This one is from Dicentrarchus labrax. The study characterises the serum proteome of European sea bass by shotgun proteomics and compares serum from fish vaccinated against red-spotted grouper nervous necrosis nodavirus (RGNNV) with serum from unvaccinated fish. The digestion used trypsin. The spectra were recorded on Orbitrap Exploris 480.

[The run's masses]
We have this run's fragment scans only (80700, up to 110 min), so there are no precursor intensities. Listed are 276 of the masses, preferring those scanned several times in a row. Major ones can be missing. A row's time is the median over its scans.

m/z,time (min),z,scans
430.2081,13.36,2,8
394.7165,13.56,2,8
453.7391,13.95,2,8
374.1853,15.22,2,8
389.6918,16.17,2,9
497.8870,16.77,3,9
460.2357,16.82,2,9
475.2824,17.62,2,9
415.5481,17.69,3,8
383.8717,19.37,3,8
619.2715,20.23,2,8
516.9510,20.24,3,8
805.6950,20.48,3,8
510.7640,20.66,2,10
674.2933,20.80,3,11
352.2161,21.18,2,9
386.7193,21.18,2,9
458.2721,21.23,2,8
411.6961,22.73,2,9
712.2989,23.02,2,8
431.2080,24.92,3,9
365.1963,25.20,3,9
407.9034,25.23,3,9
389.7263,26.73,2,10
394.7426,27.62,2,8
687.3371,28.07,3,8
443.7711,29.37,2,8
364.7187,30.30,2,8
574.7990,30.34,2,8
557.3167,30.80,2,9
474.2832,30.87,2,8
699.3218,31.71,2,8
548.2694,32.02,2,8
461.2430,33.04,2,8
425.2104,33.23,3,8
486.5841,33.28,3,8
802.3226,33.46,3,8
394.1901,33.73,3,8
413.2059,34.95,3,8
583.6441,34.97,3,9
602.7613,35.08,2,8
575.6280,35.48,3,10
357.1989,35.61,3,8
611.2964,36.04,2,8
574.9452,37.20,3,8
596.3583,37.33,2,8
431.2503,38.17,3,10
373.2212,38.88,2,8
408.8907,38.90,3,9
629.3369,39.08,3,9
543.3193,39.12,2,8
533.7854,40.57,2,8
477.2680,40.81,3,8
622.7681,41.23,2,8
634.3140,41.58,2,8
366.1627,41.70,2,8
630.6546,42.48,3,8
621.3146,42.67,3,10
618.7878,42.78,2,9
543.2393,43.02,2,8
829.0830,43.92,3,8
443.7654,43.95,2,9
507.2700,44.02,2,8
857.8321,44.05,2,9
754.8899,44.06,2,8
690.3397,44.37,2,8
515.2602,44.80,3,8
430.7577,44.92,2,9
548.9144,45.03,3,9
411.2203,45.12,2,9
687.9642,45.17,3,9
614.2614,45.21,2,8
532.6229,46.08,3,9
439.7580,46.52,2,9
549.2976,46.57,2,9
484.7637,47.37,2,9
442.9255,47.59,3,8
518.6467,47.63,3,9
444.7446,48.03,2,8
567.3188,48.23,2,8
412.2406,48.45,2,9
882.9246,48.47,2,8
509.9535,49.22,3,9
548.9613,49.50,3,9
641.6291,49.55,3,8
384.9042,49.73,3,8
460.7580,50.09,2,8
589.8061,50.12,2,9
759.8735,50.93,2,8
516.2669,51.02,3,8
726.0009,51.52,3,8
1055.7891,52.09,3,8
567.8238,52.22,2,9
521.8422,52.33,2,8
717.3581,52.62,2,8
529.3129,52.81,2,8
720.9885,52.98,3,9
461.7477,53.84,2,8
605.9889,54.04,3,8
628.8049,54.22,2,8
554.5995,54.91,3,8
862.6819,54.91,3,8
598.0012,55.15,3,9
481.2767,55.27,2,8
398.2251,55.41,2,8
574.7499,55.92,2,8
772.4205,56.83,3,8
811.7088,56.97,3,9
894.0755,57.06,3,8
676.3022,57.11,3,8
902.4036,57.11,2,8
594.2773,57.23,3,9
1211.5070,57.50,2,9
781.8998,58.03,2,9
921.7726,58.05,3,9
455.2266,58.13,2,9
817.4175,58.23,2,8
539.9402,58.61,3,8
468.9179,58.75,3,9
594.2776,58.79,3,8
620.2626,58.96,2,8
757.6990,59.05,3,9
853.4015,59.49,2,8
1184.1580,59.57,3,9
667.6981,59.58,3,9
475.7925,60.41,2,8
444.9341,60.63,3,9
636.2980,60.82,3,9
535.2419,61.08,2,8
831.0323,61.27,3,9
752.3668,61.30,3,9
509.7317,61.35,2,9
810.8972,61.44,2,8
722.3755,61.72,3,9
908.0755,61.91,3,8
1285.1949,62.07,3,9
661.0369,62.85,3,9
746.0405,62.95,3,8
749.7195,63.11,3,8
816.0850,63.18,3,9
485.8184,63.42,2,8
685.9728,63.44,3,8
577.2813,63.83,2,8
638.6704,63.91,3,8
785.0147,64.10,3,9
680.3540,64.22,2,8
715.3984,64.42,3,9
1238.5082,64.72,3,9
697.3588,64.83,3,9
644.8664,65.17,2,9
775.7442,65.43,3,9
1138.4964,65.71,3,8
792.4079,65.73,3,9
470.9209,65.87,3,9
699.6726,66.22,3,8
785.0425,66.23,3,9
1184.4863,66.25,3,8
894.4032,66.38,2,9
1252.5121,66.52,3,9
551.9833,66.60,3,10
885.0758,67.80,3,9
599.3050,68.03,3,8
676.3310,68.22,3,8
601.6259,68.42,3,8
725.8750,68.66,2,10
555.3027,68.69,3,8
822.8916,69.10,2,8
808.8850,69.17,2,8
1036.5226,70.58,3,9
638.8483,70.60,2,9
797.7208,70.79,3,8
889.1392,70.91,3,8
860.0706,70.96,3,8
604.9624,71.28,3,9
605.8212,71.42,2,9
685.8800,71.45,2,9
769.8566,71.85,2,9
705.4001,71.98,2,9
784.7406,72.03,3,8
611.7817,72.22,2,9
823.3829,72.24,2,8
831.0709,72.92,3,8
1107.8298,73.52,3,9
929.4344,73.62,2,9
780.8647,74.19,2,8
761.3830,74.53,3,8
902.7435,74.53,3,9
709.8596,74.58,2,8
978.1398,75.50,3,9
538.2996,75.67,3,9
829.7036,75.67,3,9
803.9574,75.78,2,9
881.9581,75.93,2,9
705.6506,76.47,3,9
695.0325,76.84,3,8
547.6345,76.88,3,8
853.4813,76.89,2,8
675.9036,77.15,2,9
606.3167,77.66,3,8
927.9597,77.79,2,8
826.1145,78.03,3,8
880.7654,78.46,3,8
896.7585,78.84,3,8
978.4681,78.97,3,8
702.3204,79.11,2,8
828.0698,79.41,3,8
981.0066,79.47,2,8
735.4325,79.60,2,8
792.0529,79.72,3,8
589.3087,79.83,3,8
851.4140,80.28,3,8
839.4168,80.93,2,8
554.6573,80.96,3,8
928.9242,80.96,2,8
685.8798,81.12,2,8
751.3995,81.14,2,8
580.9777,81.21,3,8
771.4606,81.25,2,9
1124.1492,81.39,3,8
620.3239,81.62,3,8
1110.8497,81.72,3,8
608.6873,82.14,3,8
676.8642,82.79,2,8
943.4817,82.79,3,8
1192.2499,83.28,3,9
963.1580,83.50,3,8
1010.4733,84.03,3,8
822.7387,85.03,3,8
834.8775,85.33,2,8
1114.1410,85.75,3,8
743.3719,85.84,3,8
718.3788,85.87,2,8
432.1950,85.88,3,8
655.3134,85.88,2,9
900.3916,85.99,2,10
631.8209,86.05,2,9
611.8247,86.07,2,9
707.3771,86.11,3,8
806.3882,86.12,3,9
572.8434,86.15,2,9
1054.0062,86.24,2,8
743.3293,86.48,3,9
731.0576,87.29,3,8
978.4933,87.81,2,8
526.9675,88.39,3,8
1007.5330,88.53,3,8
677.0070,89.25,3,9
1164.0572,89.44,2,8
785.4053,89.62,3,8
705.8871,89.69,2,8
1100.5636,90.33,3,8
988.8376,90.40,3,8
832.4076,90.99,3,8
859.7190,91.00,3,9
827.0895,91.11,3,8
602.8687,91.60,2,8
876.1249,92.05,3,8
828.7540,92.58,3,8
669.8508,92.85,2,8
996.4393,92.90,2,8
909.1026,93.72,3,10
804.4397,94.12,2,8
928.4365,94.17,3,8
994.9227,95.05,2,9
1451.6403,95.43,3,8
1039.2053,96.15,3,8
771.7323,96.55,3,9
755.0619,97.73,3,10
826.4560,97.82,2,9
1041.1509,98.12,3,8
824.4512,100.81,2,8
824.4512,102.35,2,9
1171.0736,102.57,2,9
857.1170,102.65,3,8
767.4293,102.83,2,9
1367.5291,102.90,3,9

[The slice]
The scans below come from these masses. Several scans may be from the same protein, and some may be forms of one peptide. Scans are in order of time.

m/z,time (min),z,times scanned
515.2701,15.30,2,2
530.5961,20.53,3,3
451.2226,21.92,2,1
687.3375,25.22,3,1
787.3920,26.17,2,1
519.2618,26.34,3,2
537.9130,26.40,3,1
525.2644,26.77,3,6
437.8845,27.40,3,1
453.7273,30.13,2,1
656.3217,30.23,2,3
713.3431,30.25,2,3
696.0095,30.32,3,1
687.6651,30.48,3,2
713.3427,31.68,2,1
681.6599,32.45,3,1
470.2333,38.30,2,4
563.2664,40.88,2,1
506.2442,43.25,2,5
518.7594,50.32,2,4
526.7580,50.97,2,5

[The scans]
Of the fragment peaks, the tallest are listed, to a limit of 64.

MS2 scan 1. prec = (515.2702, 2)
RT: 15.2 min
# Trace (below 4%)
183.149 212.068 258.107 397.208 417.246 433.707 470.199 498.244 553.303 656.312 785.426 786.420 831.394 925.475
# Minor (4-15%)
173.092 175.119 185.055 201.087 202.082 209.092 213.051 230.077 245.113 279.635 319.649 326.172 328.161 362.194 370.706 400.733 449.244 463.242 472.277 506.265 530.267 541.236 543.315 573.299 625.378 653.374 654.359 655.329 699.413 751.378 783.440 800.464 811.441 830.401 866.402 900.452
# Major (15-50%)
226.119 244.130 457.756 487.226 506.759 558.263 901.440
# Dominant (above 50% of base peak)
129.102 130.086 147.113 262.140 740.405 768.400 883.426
Proposed sequence: DNTRAPIDK
ID confidence: 0.99
Fragment matches: y1-H2O 129.102, y1-NH3 130.086, y1 147.113, a2 202.082, b2-H2O 212.068, b2-NH3 213.051, b2 230.077, y2-H2O 244.130, y2-NH3 245.113, y2 262.140, b5++ 279.635, b6-NH3++ 319.649, int(PID) 326.172, b6++ 328.161, int(APID) 397.208, y7++ 400.733, b8-NH3++ 433.707, y8-NH3++ 449.244, y8++ 457.756, b4-NH3 470.199, y4 472.277, b4 487.226, precursor-H2O++ 506.265, precursor-NH3++ 506.759, a5 530.267, b5-NH3 541.236, y5 543.315, b5 558.263, y6 699.413, a7 740.405, b7-NH3 751.378, b7 768.400, y7-NH3 783.440, y7 800.464, b8-NH3 866.402, b8 883.426

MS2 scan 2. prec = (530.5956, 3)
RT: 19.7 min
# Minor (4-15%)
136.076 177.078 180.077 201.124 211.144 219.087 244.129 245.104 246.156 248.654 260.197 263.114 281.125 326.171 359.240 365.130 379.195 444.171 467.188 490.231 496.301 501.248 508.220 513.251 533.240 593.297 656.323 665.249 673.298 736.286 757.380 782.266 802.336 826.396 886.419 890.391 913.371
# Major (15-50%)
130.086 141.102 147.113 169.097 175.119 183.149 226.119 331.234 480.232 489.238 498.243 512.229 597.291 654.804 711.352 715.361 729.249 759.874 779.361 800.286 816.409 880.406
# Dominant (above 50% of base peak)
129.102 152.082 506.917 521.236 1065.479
Proposed sequence: unassigned

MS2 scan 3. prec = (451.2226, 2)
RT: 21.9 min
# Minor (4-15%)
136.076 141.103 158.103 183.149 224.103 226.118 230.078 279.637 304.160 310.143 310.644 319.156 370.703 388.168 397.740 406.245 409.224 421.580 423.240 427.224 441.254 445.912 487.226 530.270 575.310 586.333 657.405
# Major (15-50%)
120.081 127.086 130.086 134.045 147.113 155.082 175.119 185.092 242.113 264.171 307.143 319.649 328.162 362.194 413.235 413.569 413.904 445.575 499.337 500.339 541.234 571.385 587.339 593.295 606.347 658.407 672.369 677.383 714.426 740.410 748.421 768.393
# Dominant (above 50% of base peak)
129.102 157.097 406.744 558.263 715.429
Compared with scan 1, the neutral mass is about 128.10 Da lighter. Recurring here: scan 1's b2, b4, b5, b5++, b6++ and b7. Moved by the same mass: scan 1's y2 to 134.045 (y1 here), y7 to 672.369 (y6 here).
Proposed sequence: DNTRAPID
ID confidence: 0.95
Fragment matches: y1 134.045, b2 230.078, b5++ 279.637, b6-H2O++ 319.156, b6-NH3++ 319.649, b6++ 328.162, b4 487.226, a5 530.270, b5-NH3 541.234, b5 558.263, y6 672.369, a7 740.410, b7 768.393

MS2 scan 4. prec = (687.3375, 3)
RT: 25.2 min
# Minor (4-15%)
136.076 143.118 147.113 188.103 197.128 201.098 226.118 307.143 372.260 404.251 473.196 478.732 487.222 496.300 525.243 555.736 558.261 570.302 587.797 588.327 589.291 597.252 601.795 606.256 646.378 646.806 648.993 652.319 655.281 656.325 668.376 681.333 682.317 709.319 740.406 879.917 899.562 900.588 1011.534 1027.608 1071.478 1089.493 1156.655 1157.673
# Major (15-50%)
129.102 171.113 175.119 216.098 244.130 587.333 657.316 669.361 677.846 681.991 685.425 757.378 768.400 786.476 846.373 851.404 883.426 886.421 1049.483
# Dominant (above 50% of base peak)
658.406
Compared with scan 1, the neutral mass is about 1030.46 Da heavier. Recurring here: scan 1's b4, b5, b7 and b8.
Proposed sequence: DNTRAPIDKYETC(cam)HLAR
ID confidence: 0.99
Fragment matches: imm Y 136.076, y1 175.119, b4 487.222, y4 496.300, y8++ 525.243, b5 558.261, b10++ 587.797, y9++ 589.291, y10++ 646.806, y16+++ 648.993, b11++ 652.319, y5 656.325, precursor-H2O+++ 681.333, a7 740.406, y6 757.378, b7 768.400, b8 883.426, y7 886.421, b9 1011.534, y8 1049.483

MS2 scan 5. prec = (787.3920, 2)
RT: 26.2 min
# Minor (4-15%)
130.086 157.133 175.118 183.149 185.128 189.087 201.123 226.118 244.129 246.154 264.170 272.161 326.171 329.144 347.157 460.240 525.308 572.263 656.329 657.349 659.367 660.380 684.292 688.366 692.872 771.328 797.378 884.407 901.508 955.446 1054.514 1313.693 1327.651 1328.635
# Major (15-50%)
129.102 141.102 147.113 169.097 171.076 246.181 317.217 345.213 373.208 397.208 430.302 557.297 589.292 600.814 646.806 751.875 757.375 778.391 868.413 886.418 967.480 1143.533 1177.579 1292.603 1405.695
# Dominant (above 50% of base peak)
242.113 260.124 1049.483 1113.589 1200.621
Compared with scan 4, the neutral mass is about 486.22 Da lighter. Shared peaks include scan 4's y1, y5, y6, y7, y8, y9++ and y10++. Moved by the same mass: that scan's b8 to 397.208 (b4 here), b9 to 525.308 (b5 here).
Proposed sequence: APIDKYETC(cam)HLAR
ID confidence: 0.99
Fragment matches: a2 141.102, b2 169.097, y1 175.118, y2 246.154, b3-H2O 264.170, int(PID) 326.171, b4 397.208, b5 525.308, y9++ 589.292, y10++ 646.806, y5 656.329, b6 688.366, y12++ 751.875, y6 757.375, precursor-H2O++ 778.391, y7-H2O 868.413, y7 886.418, y8 1049.483, y9 1177.579, y10 1292.603, b11 1328.635, y11 1405.695

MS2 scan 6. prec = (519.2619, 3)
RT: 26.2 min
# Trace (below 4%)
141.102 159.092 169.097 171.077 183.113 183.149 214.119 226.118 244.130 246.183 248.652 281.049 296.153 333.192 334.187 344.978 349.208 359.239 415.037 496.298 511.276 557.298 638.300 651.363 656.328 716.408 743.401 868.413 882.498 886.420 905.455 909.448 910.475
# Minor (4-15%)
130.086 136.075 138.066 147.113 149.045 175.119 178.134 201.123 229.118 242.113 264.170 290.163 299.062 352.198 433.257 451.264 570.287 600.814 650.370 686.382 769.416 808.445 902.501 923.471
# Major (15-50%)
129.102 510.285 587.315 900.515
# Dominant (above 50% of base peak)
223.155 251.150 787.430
Proposed sequence: APID(-h2o)KYETC(cam)HLAR
ID confidence: 0.30
Could also be: none of these (prob. 0.70)
Fragment matches: imm Y 136.075, a2 141.102, b2 169.097, y1 175.119, y4++ 248.652, b3-H2O 264.170, y3 359.239, y4 496.298, y5 656.328, y7-H2O 868.413, y7 886.420

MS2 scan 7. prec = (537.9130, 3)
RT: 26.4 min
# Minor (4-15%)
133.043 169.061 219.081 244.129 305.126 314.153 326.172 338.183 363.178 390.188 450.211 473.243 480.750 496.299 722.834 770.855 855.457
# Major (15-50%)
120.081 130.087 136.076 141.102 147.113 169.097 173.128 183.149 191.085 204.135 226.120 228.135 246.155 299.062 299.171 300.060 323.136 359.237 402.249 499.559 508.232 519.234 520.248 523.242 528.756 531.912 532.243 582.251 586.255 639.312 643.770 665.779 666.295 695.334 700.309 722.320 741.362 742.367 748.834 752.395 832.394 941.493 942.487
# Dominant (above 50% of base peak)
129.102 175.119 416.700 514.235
Compared with scan 5, the neutral mass is about 37.95 Da heavier. Recurring here: scan 5's b2, y1 and y2. Shifted by that mass, divided by the ion's charge: scan 5's y10++ to 665.779.
Proposed sequence: APIDKYETC(cam)HLAR, carrying a calcium ion in place of two protons (+37.947 Da) at an undetermined site
ID confidence: 0.75
Could also be: none of these (prob. 0.25)
Fragment matches: imm C(cam) 133.043, imm Y 136.076, a2 141.102, b2 169.097, y1 175.119, y2 246.155, int(PID) 326.172, y3 359.237, y4 496.299, y12+++ 514.235, precursor-H2O+++ 531.912, precursor-NH3+++ 532.243, y10++ 665.779, y11++ 722.320

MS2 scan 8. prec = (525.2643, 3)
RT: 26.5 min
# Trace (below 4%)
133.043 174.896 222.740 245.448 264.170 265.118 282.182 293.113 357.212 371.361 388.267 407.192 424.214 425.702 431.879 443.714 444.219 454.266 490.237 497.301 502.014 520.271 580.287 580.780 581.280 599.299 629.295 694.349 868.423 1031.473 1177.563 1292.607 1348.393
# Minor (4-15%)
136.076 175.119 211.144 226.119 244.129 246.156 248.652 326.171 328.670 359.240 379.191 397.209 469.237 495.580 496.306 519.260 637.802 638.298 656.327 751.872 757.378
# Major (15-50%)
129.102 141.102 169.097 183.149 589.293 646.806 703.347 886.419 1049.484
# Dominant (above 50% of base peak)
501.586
Same neutral mass as scan 5, at another charge and at about the same time. The peaks in common include that scan's y5, y6, y7, y8, y9++, y10, y10++ and y12++.
Proposed sequence: APIDKYETC(cam)HLAR
ID confidence: 0.99
Fragment matches: imm C(cam) 133.043, imm Y 136.076, a2 141.102, b2 169.097, y1 175.119, int(PI-CO) 183.149, int(PI) 211.144, int(DK) 244.129, y2 246.156, y4++ 248.652, b3-H2O 264.170, int(YE-CO) 265.118, b3 282.182, int(YE) 293.113, int(PID) 326.171, y5++ 328.670, int(IDK) 357.212, y3 359.240, y6++ 379.191, b4 397.209, int(DKY) 407.192, y7++ 443.714, y7++ iso1 444.219, int(PIDK) 454.266, y11+++ 469.237, y12+++ 501.586, precursor-H2O+++ 519.260, y9-H2O++ 580.287, y9-NH3++ 580.780, y9-NH3++ iso1 581.280, y9++ 589.293, y10-H2O++ 637.802, y10-NH3++ 638.298, y10++ 646.806, y5 656.327, y11-H2O++ 694.349, y11++ 703.347, y12++ 751.872, y6 757.378, y7 886.419, y8-H2O 1031.473, y8 1049.484, y10 1292.607

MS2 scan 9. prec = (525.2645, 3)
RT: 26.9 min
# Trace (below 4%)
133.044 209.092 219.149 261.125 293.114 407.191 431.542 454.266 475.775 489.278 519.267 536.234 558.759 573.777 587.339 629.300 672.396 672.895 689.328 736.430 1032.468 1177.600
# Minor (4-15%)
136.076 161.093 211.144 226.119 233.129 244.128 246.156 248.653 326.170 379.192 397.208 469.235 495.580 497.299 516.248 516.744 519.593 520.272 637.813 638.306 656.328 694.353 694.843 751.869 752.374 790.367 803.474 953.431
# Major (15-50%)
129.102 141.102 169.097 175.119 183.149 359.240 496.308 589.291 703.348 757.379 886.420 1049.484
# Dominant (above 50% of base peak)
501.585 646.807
The same precursor as scan 8 and at about the same time. Shared peaks include that scan's y7, y8, y9++, y10++, y11++, y11+++, y12++ and y12+++.
Proposed sequence: APIDKYETC(cam)HLAR
ID confidence: 0.99
Fragment matches: imm C(cam) 133.044, imm Y 136.076, a2 141.102, b2 169.097, y1 175.119, int(PI-CO) 183.149, int(PI) 211.144, int(DK) 244.128, y2 246.156, y4++ 248.653, int(YE) 293.114, int(PID) 326.170, y3 359.240, y6++ 379.192, b4 397.208, int(DKY) 407.191, y10+++ 431.542, int(PIDK) 454.266, y11+++ 469.235, y12+++ 501.585, precursor-H2O+++ 519.267, precursor-NH3+++ 519.593, int(DKYE) 536.234, y9++ 589.291, y10++ 646.807, y5 656.328, y11++ 703.348, y12++ 751.869, y12++ iso1 752.374, y6 757.379, y7 886.420, y8 1049.484

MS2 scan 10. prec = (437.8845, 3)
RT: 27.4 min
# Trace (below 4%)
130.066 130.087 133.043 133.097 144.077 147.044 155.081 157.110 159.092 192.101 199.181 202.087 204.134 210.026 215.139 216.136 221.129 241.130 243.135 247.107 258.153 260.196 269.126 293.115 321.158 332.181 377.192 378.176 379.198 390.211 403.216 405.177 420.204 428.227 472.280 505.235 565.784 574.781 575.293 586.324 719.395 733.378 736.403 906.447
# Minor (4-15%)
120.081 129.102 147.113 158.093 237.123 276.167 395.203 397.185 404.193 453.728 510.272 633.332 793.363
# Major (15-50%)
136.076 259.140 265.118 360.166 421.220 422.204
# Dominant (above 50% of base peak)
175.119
Proposed sequence: YELLC(cam)KDNTR
ID confidence: 0.99
Fragment matches: imm C(cam) 133.043, imm Y 136.076, y1-H2O 157.110, y1-NH3 158.093, y1 175.119, int(EL-CO) 215.139, int(EL) 243.135, y2-H2O 258.153, y2-NH3 259.140, a2 265.118, y2 276.167, b2 293.115, y3 390.211, b6-H2O++ 395.203, y6++ 397.185, y7++ 453.728, y4 505.235, y8++ 510.272, y9-H2O++ 565.784, y5 633.332, y6 793.363, y7 906.447

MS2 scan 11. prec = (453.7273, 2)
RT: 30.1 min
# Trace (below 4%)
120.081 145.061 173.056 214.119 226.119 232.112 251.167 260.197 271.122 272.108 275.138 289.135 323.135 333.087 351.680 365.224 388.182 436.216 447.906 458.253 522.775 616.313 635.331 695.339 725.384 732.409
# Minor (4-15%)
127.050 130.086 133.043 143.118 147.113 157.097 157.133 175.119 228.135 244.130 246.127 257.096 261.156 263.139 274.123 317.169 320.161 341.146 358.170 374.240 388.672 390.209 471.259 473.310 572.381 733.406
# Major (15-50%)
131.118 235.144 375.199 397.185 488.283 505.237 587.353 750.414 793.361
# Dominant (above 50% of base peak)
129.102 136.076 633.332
Relative to scan 10, the neutral mass is about 405.19 Da lighter. Shared peaks include that scan's y1, y3, y4, y5, y6 and y6++.
Proposed sequence: LC(cam)KDNTR
ID confidence: 0.98
Fragment matches: imm C(cam) 133.043, y1 175.119, a2 246.127, b2 274.123, y5++ 317.169, int(KDN) 358.170, y6-H2O++ 388.182, y6-NH3++ 388.672, y3 390.209, y6++ 397.185, y4 505.237, y5 633.332, y6 793.361

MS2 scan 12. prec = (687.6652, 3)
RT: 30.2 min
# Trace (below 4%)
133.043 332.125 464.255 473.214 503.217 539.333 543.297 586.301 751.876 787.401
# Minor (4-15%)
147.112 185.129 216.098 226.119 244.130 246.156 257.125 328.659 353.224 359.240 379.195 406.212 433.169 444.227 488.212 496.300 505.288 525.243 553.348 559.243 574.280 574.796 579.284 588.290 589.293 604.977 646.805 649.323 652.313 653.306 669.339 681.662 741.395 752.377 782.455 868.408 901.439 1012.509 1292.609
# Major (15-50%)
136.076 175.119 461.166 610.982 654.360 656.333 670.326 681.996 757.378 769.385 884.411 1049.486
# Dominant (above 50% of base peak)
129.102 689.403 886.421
Compared with scan 4, the neutral mass is about 0.98 Da heavier. The peaks in common include that scan's y4, y5, y6, y7, y8, y8++, y9++ and y10++. Shifted by that mass: scan 4's b4 to 488.212, b5 to 559.243, b7 to 769.385, b8 to 884.411, b9 to 1012.509.
Proposed sequence: DN(deam)TRAPIDKYETC(cam)HLAR
ID confidence: 0.95
Fragment matches: imm C(cam) 133.043, imm Y 136.076, y1 175.119, int(LA) 185.129, int(DK) 244.130, y2 246.156, y3 359.240, y6++ 379.195, b4 488.212, y4 496.300, y8++ 525.243, b5 559.243, b10-H2O++ 579.284, b10++ 588.290, y9++ 589.293, y15+++ 610.982, y10++ 646.805, y16+++ 649.323, y5 656.333, precursor-H2O+++ 681.662, precursor-NH3+++ 681.996, a7 741.395, y12++ 751.876, y12++ iso1 752.377, y6 757.378, b7 769.385, y13++ 787.401, y7-H2O 868.408, b8 884.411, y7 886.421, b9 1012.509, y8 1049.486, y10 1292.609

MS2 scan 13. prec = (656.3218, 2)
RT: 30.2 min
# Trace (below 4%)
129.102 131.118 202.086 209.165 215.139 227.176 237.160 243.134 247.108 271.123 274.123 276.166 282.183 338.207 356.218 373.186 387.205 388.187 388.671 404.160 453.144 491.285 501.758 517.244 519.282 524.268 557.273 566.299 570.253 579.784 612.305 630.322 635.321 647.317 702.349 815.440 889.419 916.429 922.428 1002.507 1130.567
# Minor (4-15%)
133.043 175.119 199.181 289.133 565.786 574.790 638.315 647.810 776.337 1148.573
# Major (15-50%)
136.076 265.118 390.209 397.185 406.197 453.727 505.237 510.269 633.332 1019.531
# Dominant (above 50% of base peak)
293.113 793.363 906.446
Same neutral mass as scan 10, at another charge, but 3 min later. The peaks in common include scan 10's y3, y4, y5, y6, y6++, y7, y7++ and y8++.
Proposed sequence: YELLC(cam)KDNTR
ID confidence: 0.99
Fragment matches: imm C(cam) 133.043, imm Y 136.076, y1 175.119, int(LL-CO) 199.181, int(EL-CO) 215.139, int(LL) 227.176, int(EL) 243.134, a2 265.118, int(LC(cam)) 274.123, y2 276.166, int(C(cam)K) 289.133, b2 293.113, int(ELL-H2O) 338.207, int(ELL) 356.218, y3-NH3 373.186, int(LLC(cam)) 387.205, b3-H2O 388.187, y6-NH3++ 388.671, y3 390.209, y6++ 397.185, int(C(cam)KD) 404.160, b3 406.197, y7++ 453.727, a4 491.285, y8-NH3++ 501.758, y4 505.237, y8++ 510.269, int(LC(cam)KD) 517.244, b4 519.282, y9-H2O++ 565.786, y9++ 574.790, y5 633.332, precursor-H2O++ 647.317, precursor-NH3++ 647.810, y6-NH3 776.337, y6 793.363, y7-NH3 889.419, y7 906.446, b7 922.428, y8-NH3 1002.507, y8 1019.531, y9-H2O 1130.567, y9 1148.573

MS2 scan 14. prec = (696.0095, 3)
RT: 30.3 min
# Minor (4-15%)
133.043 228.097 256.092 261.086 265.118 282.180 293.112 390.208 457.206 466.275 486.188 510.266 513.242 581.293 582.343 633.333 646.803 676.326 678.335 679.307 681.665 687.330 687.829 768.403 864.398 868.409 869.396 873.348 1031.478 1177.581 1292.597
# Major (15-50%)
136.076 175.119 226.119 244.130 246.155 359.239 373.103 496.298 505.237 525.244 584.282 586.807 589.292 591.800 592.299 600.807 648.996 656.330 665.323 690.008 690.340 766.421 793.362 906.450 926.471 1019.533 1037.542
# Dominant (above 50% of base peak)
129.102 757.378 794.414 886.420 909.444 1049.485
Relative to scan 4, the neutral mass is about 26.02 Da heavier. The peaks in common include that scan's y5, y6, y7, y8, y8++, y9++, y10++ and y16+++. Shifted by that mass: that scan's b4 to 513.242, b5 to 584.282, b7 to 794.414, b8 to 909.444, b9 to 1037.542.
Proposed sequence: (+26)-DNTRAPIDKYETC(cam)HLAR
ID confidence: 0.90
Fragment matches: imm C(cam) 133.043, imm Y 136.076, y1 175.119, a2 228.097, int(DK) 244.130, y2 246.155, b2 256.092, int(YE-CO) 265.118, int(API) 282.180, int(YE) 293.112, y3 359.239, y4 496.298, b9-H2O++ 510.266, b4 513.242, y8++ 525.244, b5 584.282, y9++ 589.292, b10-H2O++ 591.800, b10-NH3++ 592.299, b10++ 600.807, y10++ 646.803, y16+++ 648.996, y5 656.330, b11++ 665.323, precursor-H2O+++ 690.008, precursor-NH3+++ 690.340, y6 757.378, a7 766.421, b7 794.414, b14++ 864.398, y7-H2O 868.409, y7-NH3 869.396, y7 886.420, b8 909.444, b9-H2O 1019.533, y8-H2O 1031.478, b9 1037.542, y8 1049.485, y9 1177.581, y10 1292.597

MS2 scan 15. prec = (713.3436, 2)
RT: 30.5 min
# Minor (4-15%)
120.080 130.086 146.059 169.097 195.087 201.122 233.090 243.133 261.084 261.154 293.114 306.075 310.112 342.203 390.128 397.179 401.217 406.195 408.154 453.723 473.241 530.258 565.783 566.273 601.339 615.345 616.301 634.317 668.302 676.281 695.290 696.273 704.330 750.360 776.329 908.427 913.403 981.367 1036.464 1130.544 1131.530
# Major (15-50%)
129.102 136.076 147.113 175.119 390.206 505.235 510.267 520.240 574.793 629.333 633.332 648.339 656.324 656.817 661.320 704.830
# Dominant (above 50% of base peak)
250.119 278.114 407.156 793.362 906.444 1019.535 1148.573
Relative to scan 10, this peptide measures about 114.04 Da heavier. Shared peaks include scan 10's y1, y3, y4, y6++, y7, y7++ and y8++. Shifted by that mass: that scan's b2 to 407.156 (b3 here).
Proposed sequence: NYELLC(cam)KDNTR
ID confidence: 0.99
Fragment matches: imm Y 136.076, y1 175.119, int(EL) 243.133, a2 250.119, b2-NH3 261.084, b2 278.114, int(YE) 293.114, b3-NH3 390.128, y3 390.206, y6++ 397.179, int(YEL) 406.195, b3 407.156, y7++ 453.723, y4 505.235, y8++ 510.267, b4 520.240, y9-H2O++ 565.783, y9-NH3++ 566.273, y9++ 574.793, b5-NH3 616.301, b5 633.332, y10++ 656.324, precursor-H2O++ 704.330, precursor-NH3++ 704.830, b6-NH3 776.329, b6 793.362, y7 906.444, y8 1019.535, b8 1036.464, y9-H2O 1130.544, y9-NH3 1131.530, y9 1148.573

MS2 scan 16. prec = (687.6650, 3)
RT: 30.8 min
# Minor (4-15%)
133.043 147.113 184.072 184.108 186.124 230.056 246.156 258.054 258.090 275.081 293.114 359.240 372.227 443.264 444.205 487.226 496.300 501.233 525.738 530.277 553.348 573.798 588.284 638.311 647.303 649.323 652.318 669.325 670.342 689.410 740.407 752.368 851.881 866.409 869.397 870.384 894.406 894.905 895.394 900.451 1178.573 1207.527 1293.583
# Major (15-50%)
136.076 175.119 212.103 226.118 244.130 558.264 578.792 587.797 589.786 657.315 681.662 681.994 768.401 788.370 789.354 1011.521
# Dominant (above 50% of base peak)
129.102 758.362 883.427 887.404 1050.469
Proposed sequence: unknown

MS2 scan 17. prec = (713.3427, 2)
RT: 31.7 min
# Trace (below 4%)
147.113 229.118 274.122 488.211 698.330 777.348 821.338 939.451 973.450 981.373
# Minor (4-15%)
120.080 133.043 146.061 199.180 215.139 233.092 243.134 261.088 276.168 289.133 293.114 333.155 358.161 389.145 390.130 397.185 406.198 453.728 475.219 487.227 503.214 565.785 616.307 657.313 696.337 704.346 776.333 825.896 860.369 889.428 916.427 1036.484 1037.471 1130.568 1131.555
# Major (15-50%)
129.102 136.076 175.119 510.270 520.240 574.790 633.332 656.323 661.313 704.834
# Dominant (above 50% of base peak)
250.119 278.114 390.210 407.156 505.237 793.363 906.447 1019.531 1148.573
Same precursor as scan 15. The peaks in common include that scan's y6++, y7, y7++, y8, y8++, y9, y9++ and y10++.
Proposed sequence: NYELLC(cam)KDNTR
ID confidence: 0.99
Fragment matches: imm C(cam) 133.043, imm Y 136.076, y1 175.119, int(EL-CO) 215.139, int(EL) 243.134, a2 250.119, b2-NH3 261.088, int(LC(cam)) 274.122, y2 276.168, b2 278.114, int(C(cam)K) 289.133, int(YE) 293.114, b3-H2O 389.145, b3-NH3 390.130, y3 390.210, y6++ 397.185, int(YEL) 406.198, b3 407.156, y7++ 453.728, y4-H2O 487.227, y4-NH3 488.211, b4-NH3 503.214, y4 505.237, y8++ 510.270, b4 520.240, y9-H2O++ 565.785, y9++ 574.790, y10++ 656.323, precursor-NH3++ 704.834, b6-NH3 776.333, b6 793.363, y7-NH3 889.428, y7 906.447, y8 1019.531, b8 1036.484, y9-H2O 1130.568, y9-NH3 1131.555, y9 1148.573

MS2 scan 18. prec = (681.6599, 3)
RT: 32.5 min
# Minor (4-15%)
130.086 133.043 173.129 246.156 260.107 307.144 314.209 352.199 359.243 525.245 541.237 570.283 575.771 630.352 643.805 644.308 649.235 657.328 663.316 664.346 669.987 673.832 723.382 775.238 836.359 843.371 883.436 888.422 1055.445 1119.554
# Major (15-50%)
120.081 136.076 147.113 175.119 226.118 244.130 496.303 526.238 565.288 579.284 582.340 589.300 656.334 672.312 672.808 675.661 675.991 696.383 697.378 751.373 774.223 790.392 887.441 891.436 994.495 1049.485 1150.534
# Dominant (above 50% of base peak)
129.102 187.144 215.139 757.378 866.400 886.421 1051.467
Against scan 4, this peptide measures about 17.03 Da lighter. Shared peaks include scan 4's y1, y4, y5, y6, y7, y8, y8++ and y9++. Moved by the same mass, divided by the ion's charge: scan 4's b5 to 541.237, b7 to 751.373, b8 to 866.400, b9 to 994.495, b10++ to 579.284.
Proposed sequence: DN(-nh3)TRAPIDKYETC(cam)HLAR
ID confidence: 0.70
Could also be: none of these (prob. 0.30)
Fragment matches: imm C(cam) 133.043, imm Y 136.076, y1 175.119, y2 246.156, y3 359.243, y4 496.303, y8++ 525.245, b5 541.237, b10-H2O++ 570.283, b10++ 579.284, y9++ 589.300, b11++ 643.805, b11++ iso1 644.308, y5 656.334, precursor-H2O+++ 675.661, precursor-NH3+++ 675.991, a7 723.382, b7 751.373, y6 757.378, b8 866.400, y7 886.421, b9 994.495, y8 1049.485

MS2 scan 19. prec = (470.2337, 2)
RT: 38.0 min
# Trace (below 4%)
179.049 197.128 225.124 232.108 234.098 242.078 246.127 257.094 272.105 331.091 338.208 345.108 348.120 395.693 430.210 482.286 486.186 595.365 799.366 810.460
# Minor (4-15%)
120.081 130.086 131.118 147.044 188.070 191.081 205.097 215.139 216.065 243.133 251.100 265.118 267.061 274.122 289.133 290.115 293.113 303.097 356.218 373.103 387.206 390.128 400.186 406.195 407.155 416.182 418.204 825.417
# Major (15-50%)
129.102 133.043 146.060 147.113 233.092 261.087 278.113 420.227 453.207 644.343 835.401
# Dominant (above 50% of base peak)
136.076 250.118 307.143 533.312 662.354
Relative to scan 17, the neutral mass is about 486.22 Da lighter. Shared peaks include scan 17's b2 and b3. Shifted by that mass: that scan's y7 to 420.227 (y3 here), y8 to 533.312 (y4 here), y9 to 662.354 (y5 here).
Proposed sequence: NYELLC(cam)K
ID confidence: 0.99
Fragment matches: y1-H2O 129.102, y1-NH3 130.086, imm C(cam) 133.043, imm Y 136.076, y1 147.113, int(EL-CO) 215.139, int(EL-H2O) 225.124, int(EL) 243.133, int(LC(cam)-CO) 246.127, a2 250.118, b2-NH3 261.087, int(YE-CO) 265.118, int(LC(cam)) 274.122, b2 278.113, y2-H2O 289.133, y2-NH3 290.115, int(YE) 293.113, y2 307.143, int(ELL-H2O) 338.208, int(ELL) 356.218, int(LLC(cam)) 387.206, b3-NH3 390.128, int(YEL) 406.195, b3 407.155, y3 420.227, y4 533.312, y5-H2O 644.343, y5 662.354, y6 825.417

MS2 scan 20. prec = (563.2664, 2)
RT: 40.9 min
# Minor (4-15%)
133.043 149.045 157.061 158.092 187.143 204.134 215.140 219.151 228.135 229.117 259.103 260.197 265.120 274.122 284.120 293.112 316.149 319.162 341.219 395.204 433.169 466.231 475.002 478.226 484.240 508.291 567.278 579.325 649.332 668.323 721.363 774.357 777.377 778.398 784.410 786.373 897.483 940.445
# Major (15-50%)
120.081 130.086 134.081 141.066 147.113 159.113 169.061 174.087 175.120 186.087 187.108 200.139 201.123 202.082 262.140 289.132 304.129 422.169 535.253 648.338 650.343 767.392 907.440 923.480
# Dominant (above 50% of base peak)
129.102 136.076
Proposed sequence: ANYELLC(cam)KD
ID confidence: 0.99
Fragment matches: imm C(cam) 133.043, imm Y 136.076, a2 158.092, b2-NH3 169.061, b2 186.087, y2 262.140, y3 422.169, y4 535.253, y5 648.338, y6 777.377, y7 940.445

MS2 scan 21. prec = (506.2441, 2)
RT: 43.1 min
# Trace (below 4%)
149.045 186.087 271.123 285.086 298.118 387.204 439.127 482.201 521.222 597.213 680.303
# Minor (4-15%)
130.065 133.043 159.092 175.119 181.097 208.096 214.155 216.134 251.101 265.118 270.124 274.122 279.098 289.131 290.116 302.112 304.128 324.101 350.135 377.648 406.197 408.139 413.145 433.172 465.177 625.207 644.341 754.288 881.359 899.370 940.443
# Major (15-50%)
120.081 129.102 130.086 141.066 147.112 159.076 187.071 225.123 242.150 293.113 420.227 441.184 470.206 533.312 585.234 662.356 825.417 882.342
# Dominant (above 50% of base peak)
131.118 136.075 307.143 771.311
Relative to scan 19, this peptide measures about 72.02 Da heavier. The peaks in common include that scan's y1, y2, y3, y4, y5 and y6. Moved by the same mass: that scan's b2 to 350.135 (b3 here).
Proposed sequence: AN(deam)YELLC(cam)K
ID confidence: 0.99
Fragment matches: y1-H2O 129.102, y1-NH3 130.086, imm C(cam) 133.043, imm Y 136.075, y1 147.112, a2 159.076, b2 187.071, y2-H2O 289.131, y2-NH3 290.116, y2 307.143, b3 350.135, int(LLC(cam)) 387.204, int(YEL) 406.197, int(N(deam)YE) 408.139, y3 420.227, int(N(deam)YEL) 521.222, y4 533.312, y5-H2O 644.341, y5 662.356, y6 825.417, y7 940.443

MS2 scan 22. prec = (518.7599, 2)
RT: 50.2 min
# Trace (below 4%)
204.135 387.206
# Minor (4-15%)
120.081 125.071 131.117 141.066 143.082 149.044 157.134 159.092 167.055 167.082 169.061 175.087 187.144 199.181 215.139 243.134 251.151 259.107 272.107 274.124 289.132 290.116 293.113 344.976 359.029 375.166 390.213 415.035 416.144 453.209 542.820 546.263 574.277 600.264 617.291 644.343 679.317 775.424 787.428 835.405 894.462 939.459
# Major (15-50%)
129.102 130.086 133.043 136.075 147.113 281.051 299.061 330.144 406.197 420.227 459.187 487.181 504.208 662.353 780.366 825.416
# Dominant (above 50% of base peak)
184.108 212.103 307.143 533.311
Compared with scan 21, this peptide measures about 25.03 Da heavier. The peaks in common include that scan's y1, y2, y3, y4, y5 and y6. Moved by the same mass: that scan's b2 to 212.103, b3 to 375.166.
Proposed sequence: (+26)-ANYELLC(cam)K
ID confidence: 0.90
Fragment matches: y1-H2O 129.102, y1-NH3 130.086, imm C(cam) 133.043, imm Y 136.075, y1 147.113, a2 184.108, b2 212.103, int(EL-CO) 215.139, int(EL) 243.134, int(LC(cam)) 274.124, y2-H2O 289.132, y2-NH3 290.116, int(YE) 293.113, y2 307.143, b3 375.166, int(LLC(cam)) 387.206, int(YEL) 406.197, y3 420.227, b4-NH3 487.181, b4 504.208, y4 533.311, b5-NH3 600.264, b5 617.291, y5-H2O 644.343, y5 662.353, y6 825.416, y7 939.459

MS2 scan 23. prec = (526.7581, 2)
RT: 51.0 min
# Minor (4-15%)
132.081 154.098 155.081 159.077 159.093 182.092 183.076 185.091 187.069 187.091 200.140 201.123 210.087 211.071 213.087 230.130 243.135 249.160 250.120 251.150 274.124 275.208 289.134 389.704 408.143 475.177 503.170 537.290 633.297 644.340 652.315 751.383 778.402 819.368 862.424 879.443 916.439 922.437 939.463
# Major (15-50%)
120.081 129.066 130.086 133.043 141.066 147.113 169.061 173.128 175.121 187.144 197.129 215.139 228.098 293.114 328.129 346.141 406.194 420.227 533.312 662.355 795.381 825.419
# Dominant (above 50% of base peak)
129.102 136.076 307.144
Relative to scan 22, the neutral mass is about 16.00 Da heavier. Shared peaks include that scan's y1, y2, y3, y4, y5, y6 and y7. Shifted by that mass: scan 22's b2 to 228.098.
Proposed sequence: (ac)-ANYELLC(cam)K
ID confidence: 0.80
Could also be: none of these (prob. 0.20)
Fragment matches: y1-H2O 129.102, y1-NH3 130.086, imm C(cam) 133.043, imm Y 136.076, y1 147.113, b2-H2O 210.087, b2-NH3 211.071, int(EL-CO) 215.139, b2 228.098, int(EL) 243.135, int(LC(cam)) 274.124, y2-H2O 289.134, int(YE) 293.114, y2 307.144, int(YEL) 406.194, y3 420.227, y4 533.312, y5-H2O 644.340, y5 662.355, y6 825.419, y7-NH3 922.437, y7 939.463

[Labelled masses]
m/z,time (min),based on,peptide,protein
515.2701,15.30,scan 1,DNTRAPIDK,Serotransferrin (A0A8C4EEN9)
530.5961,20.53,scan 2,not assigned,-
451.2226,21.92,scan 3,DNTRAPID,Serotransferrin (A0A8C4EEN9)
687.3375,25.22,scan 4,DNTRAPIDKYETC(cam)HLAR,Serotransferrin (A0A8C4EEN9)
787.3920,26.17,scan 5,APIDKYETC(cam)HLAR,Serotransferrin (A0A8C4EEN9)
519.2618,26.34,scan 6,APID(-h2o)KYETC(cam)HLAR (only a guess),"Serotransferrin (A0A8C4EEN9), if the peptide is right"
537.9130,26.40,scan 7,"APIDKYETC(cam)HLAR plus a calcium ion in place of two protons (+37.947 Da), site not determined (uncertain)","Serotransferrin (A0A8C4EEN9), if the peptide is right"
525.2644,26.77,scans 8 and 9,APIDKYETC(cam)HLAR,Serotransferrin (A0A8C4EEN9)
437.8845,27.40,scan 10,YELLC(cam)KDNTR,Serotransferrin (A0A8C4EEN9)
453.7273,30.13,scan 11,LC(cam)KDNTR,Serotransferrin (A0A8C4EEN9)
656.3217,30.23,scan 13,YELLC(cam)KDNTR,Serotransferrin (A0A8C4EEN9)
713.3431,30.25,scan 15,NYELLC(cam)KDNTR,Serotransferrin (A0A8C4EEN9)
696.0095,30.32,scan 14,(+26)-DNTRAPIDKYETC(cam)HLAR,Serotransferrin (A0A8C4EEN9)
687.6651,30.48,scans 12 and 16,DN(deam)TRAPIDKYETC(cam)HLAR,Serotransferrin (A0A8C4EEN9)
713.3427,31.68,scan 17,NYELLC(cam)KDNTR,Serotransferrin (A0A8C4EEN9)
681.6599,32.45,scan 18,DN(-nh3)TRAPIDKYETC(cam)HLAR (uncertain),"Serotransferrin (A0A8C4EEN9), if the peptide is right"
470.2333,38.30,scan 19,NYELLC(cam)K,Serotransferrin (A0A8C4EEN9)
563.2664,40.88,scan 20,ANYELLC(cam)KD,Serotransferrin (A0A8C4EEN9)
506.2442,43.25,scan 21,AN(deam)YELLC(cam)K,Serotransferrin (A0A8C4EEN9)
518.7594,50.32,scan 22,(+26)-ANYELLC(cam)K,Serotransferrin (A0A8C4EEN9)
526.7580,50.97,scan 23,(ac)-ANYELLC(cam)K (uncertain),"Serotransferrin (A0A8C4EEN9), if the peptide is right"

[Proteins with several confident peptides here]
- Scans 1, 3, 4, 5, 8, 9, 10, 11, 12, 13, 14, 15, 17, 19, 20, 21 and 22: 10 peptides of Serotransferrin (A0A8C4EEN9). These scans cover residues 229-253 of its 685 residues. Scans 6, 7, 18 and 23 may belong here too.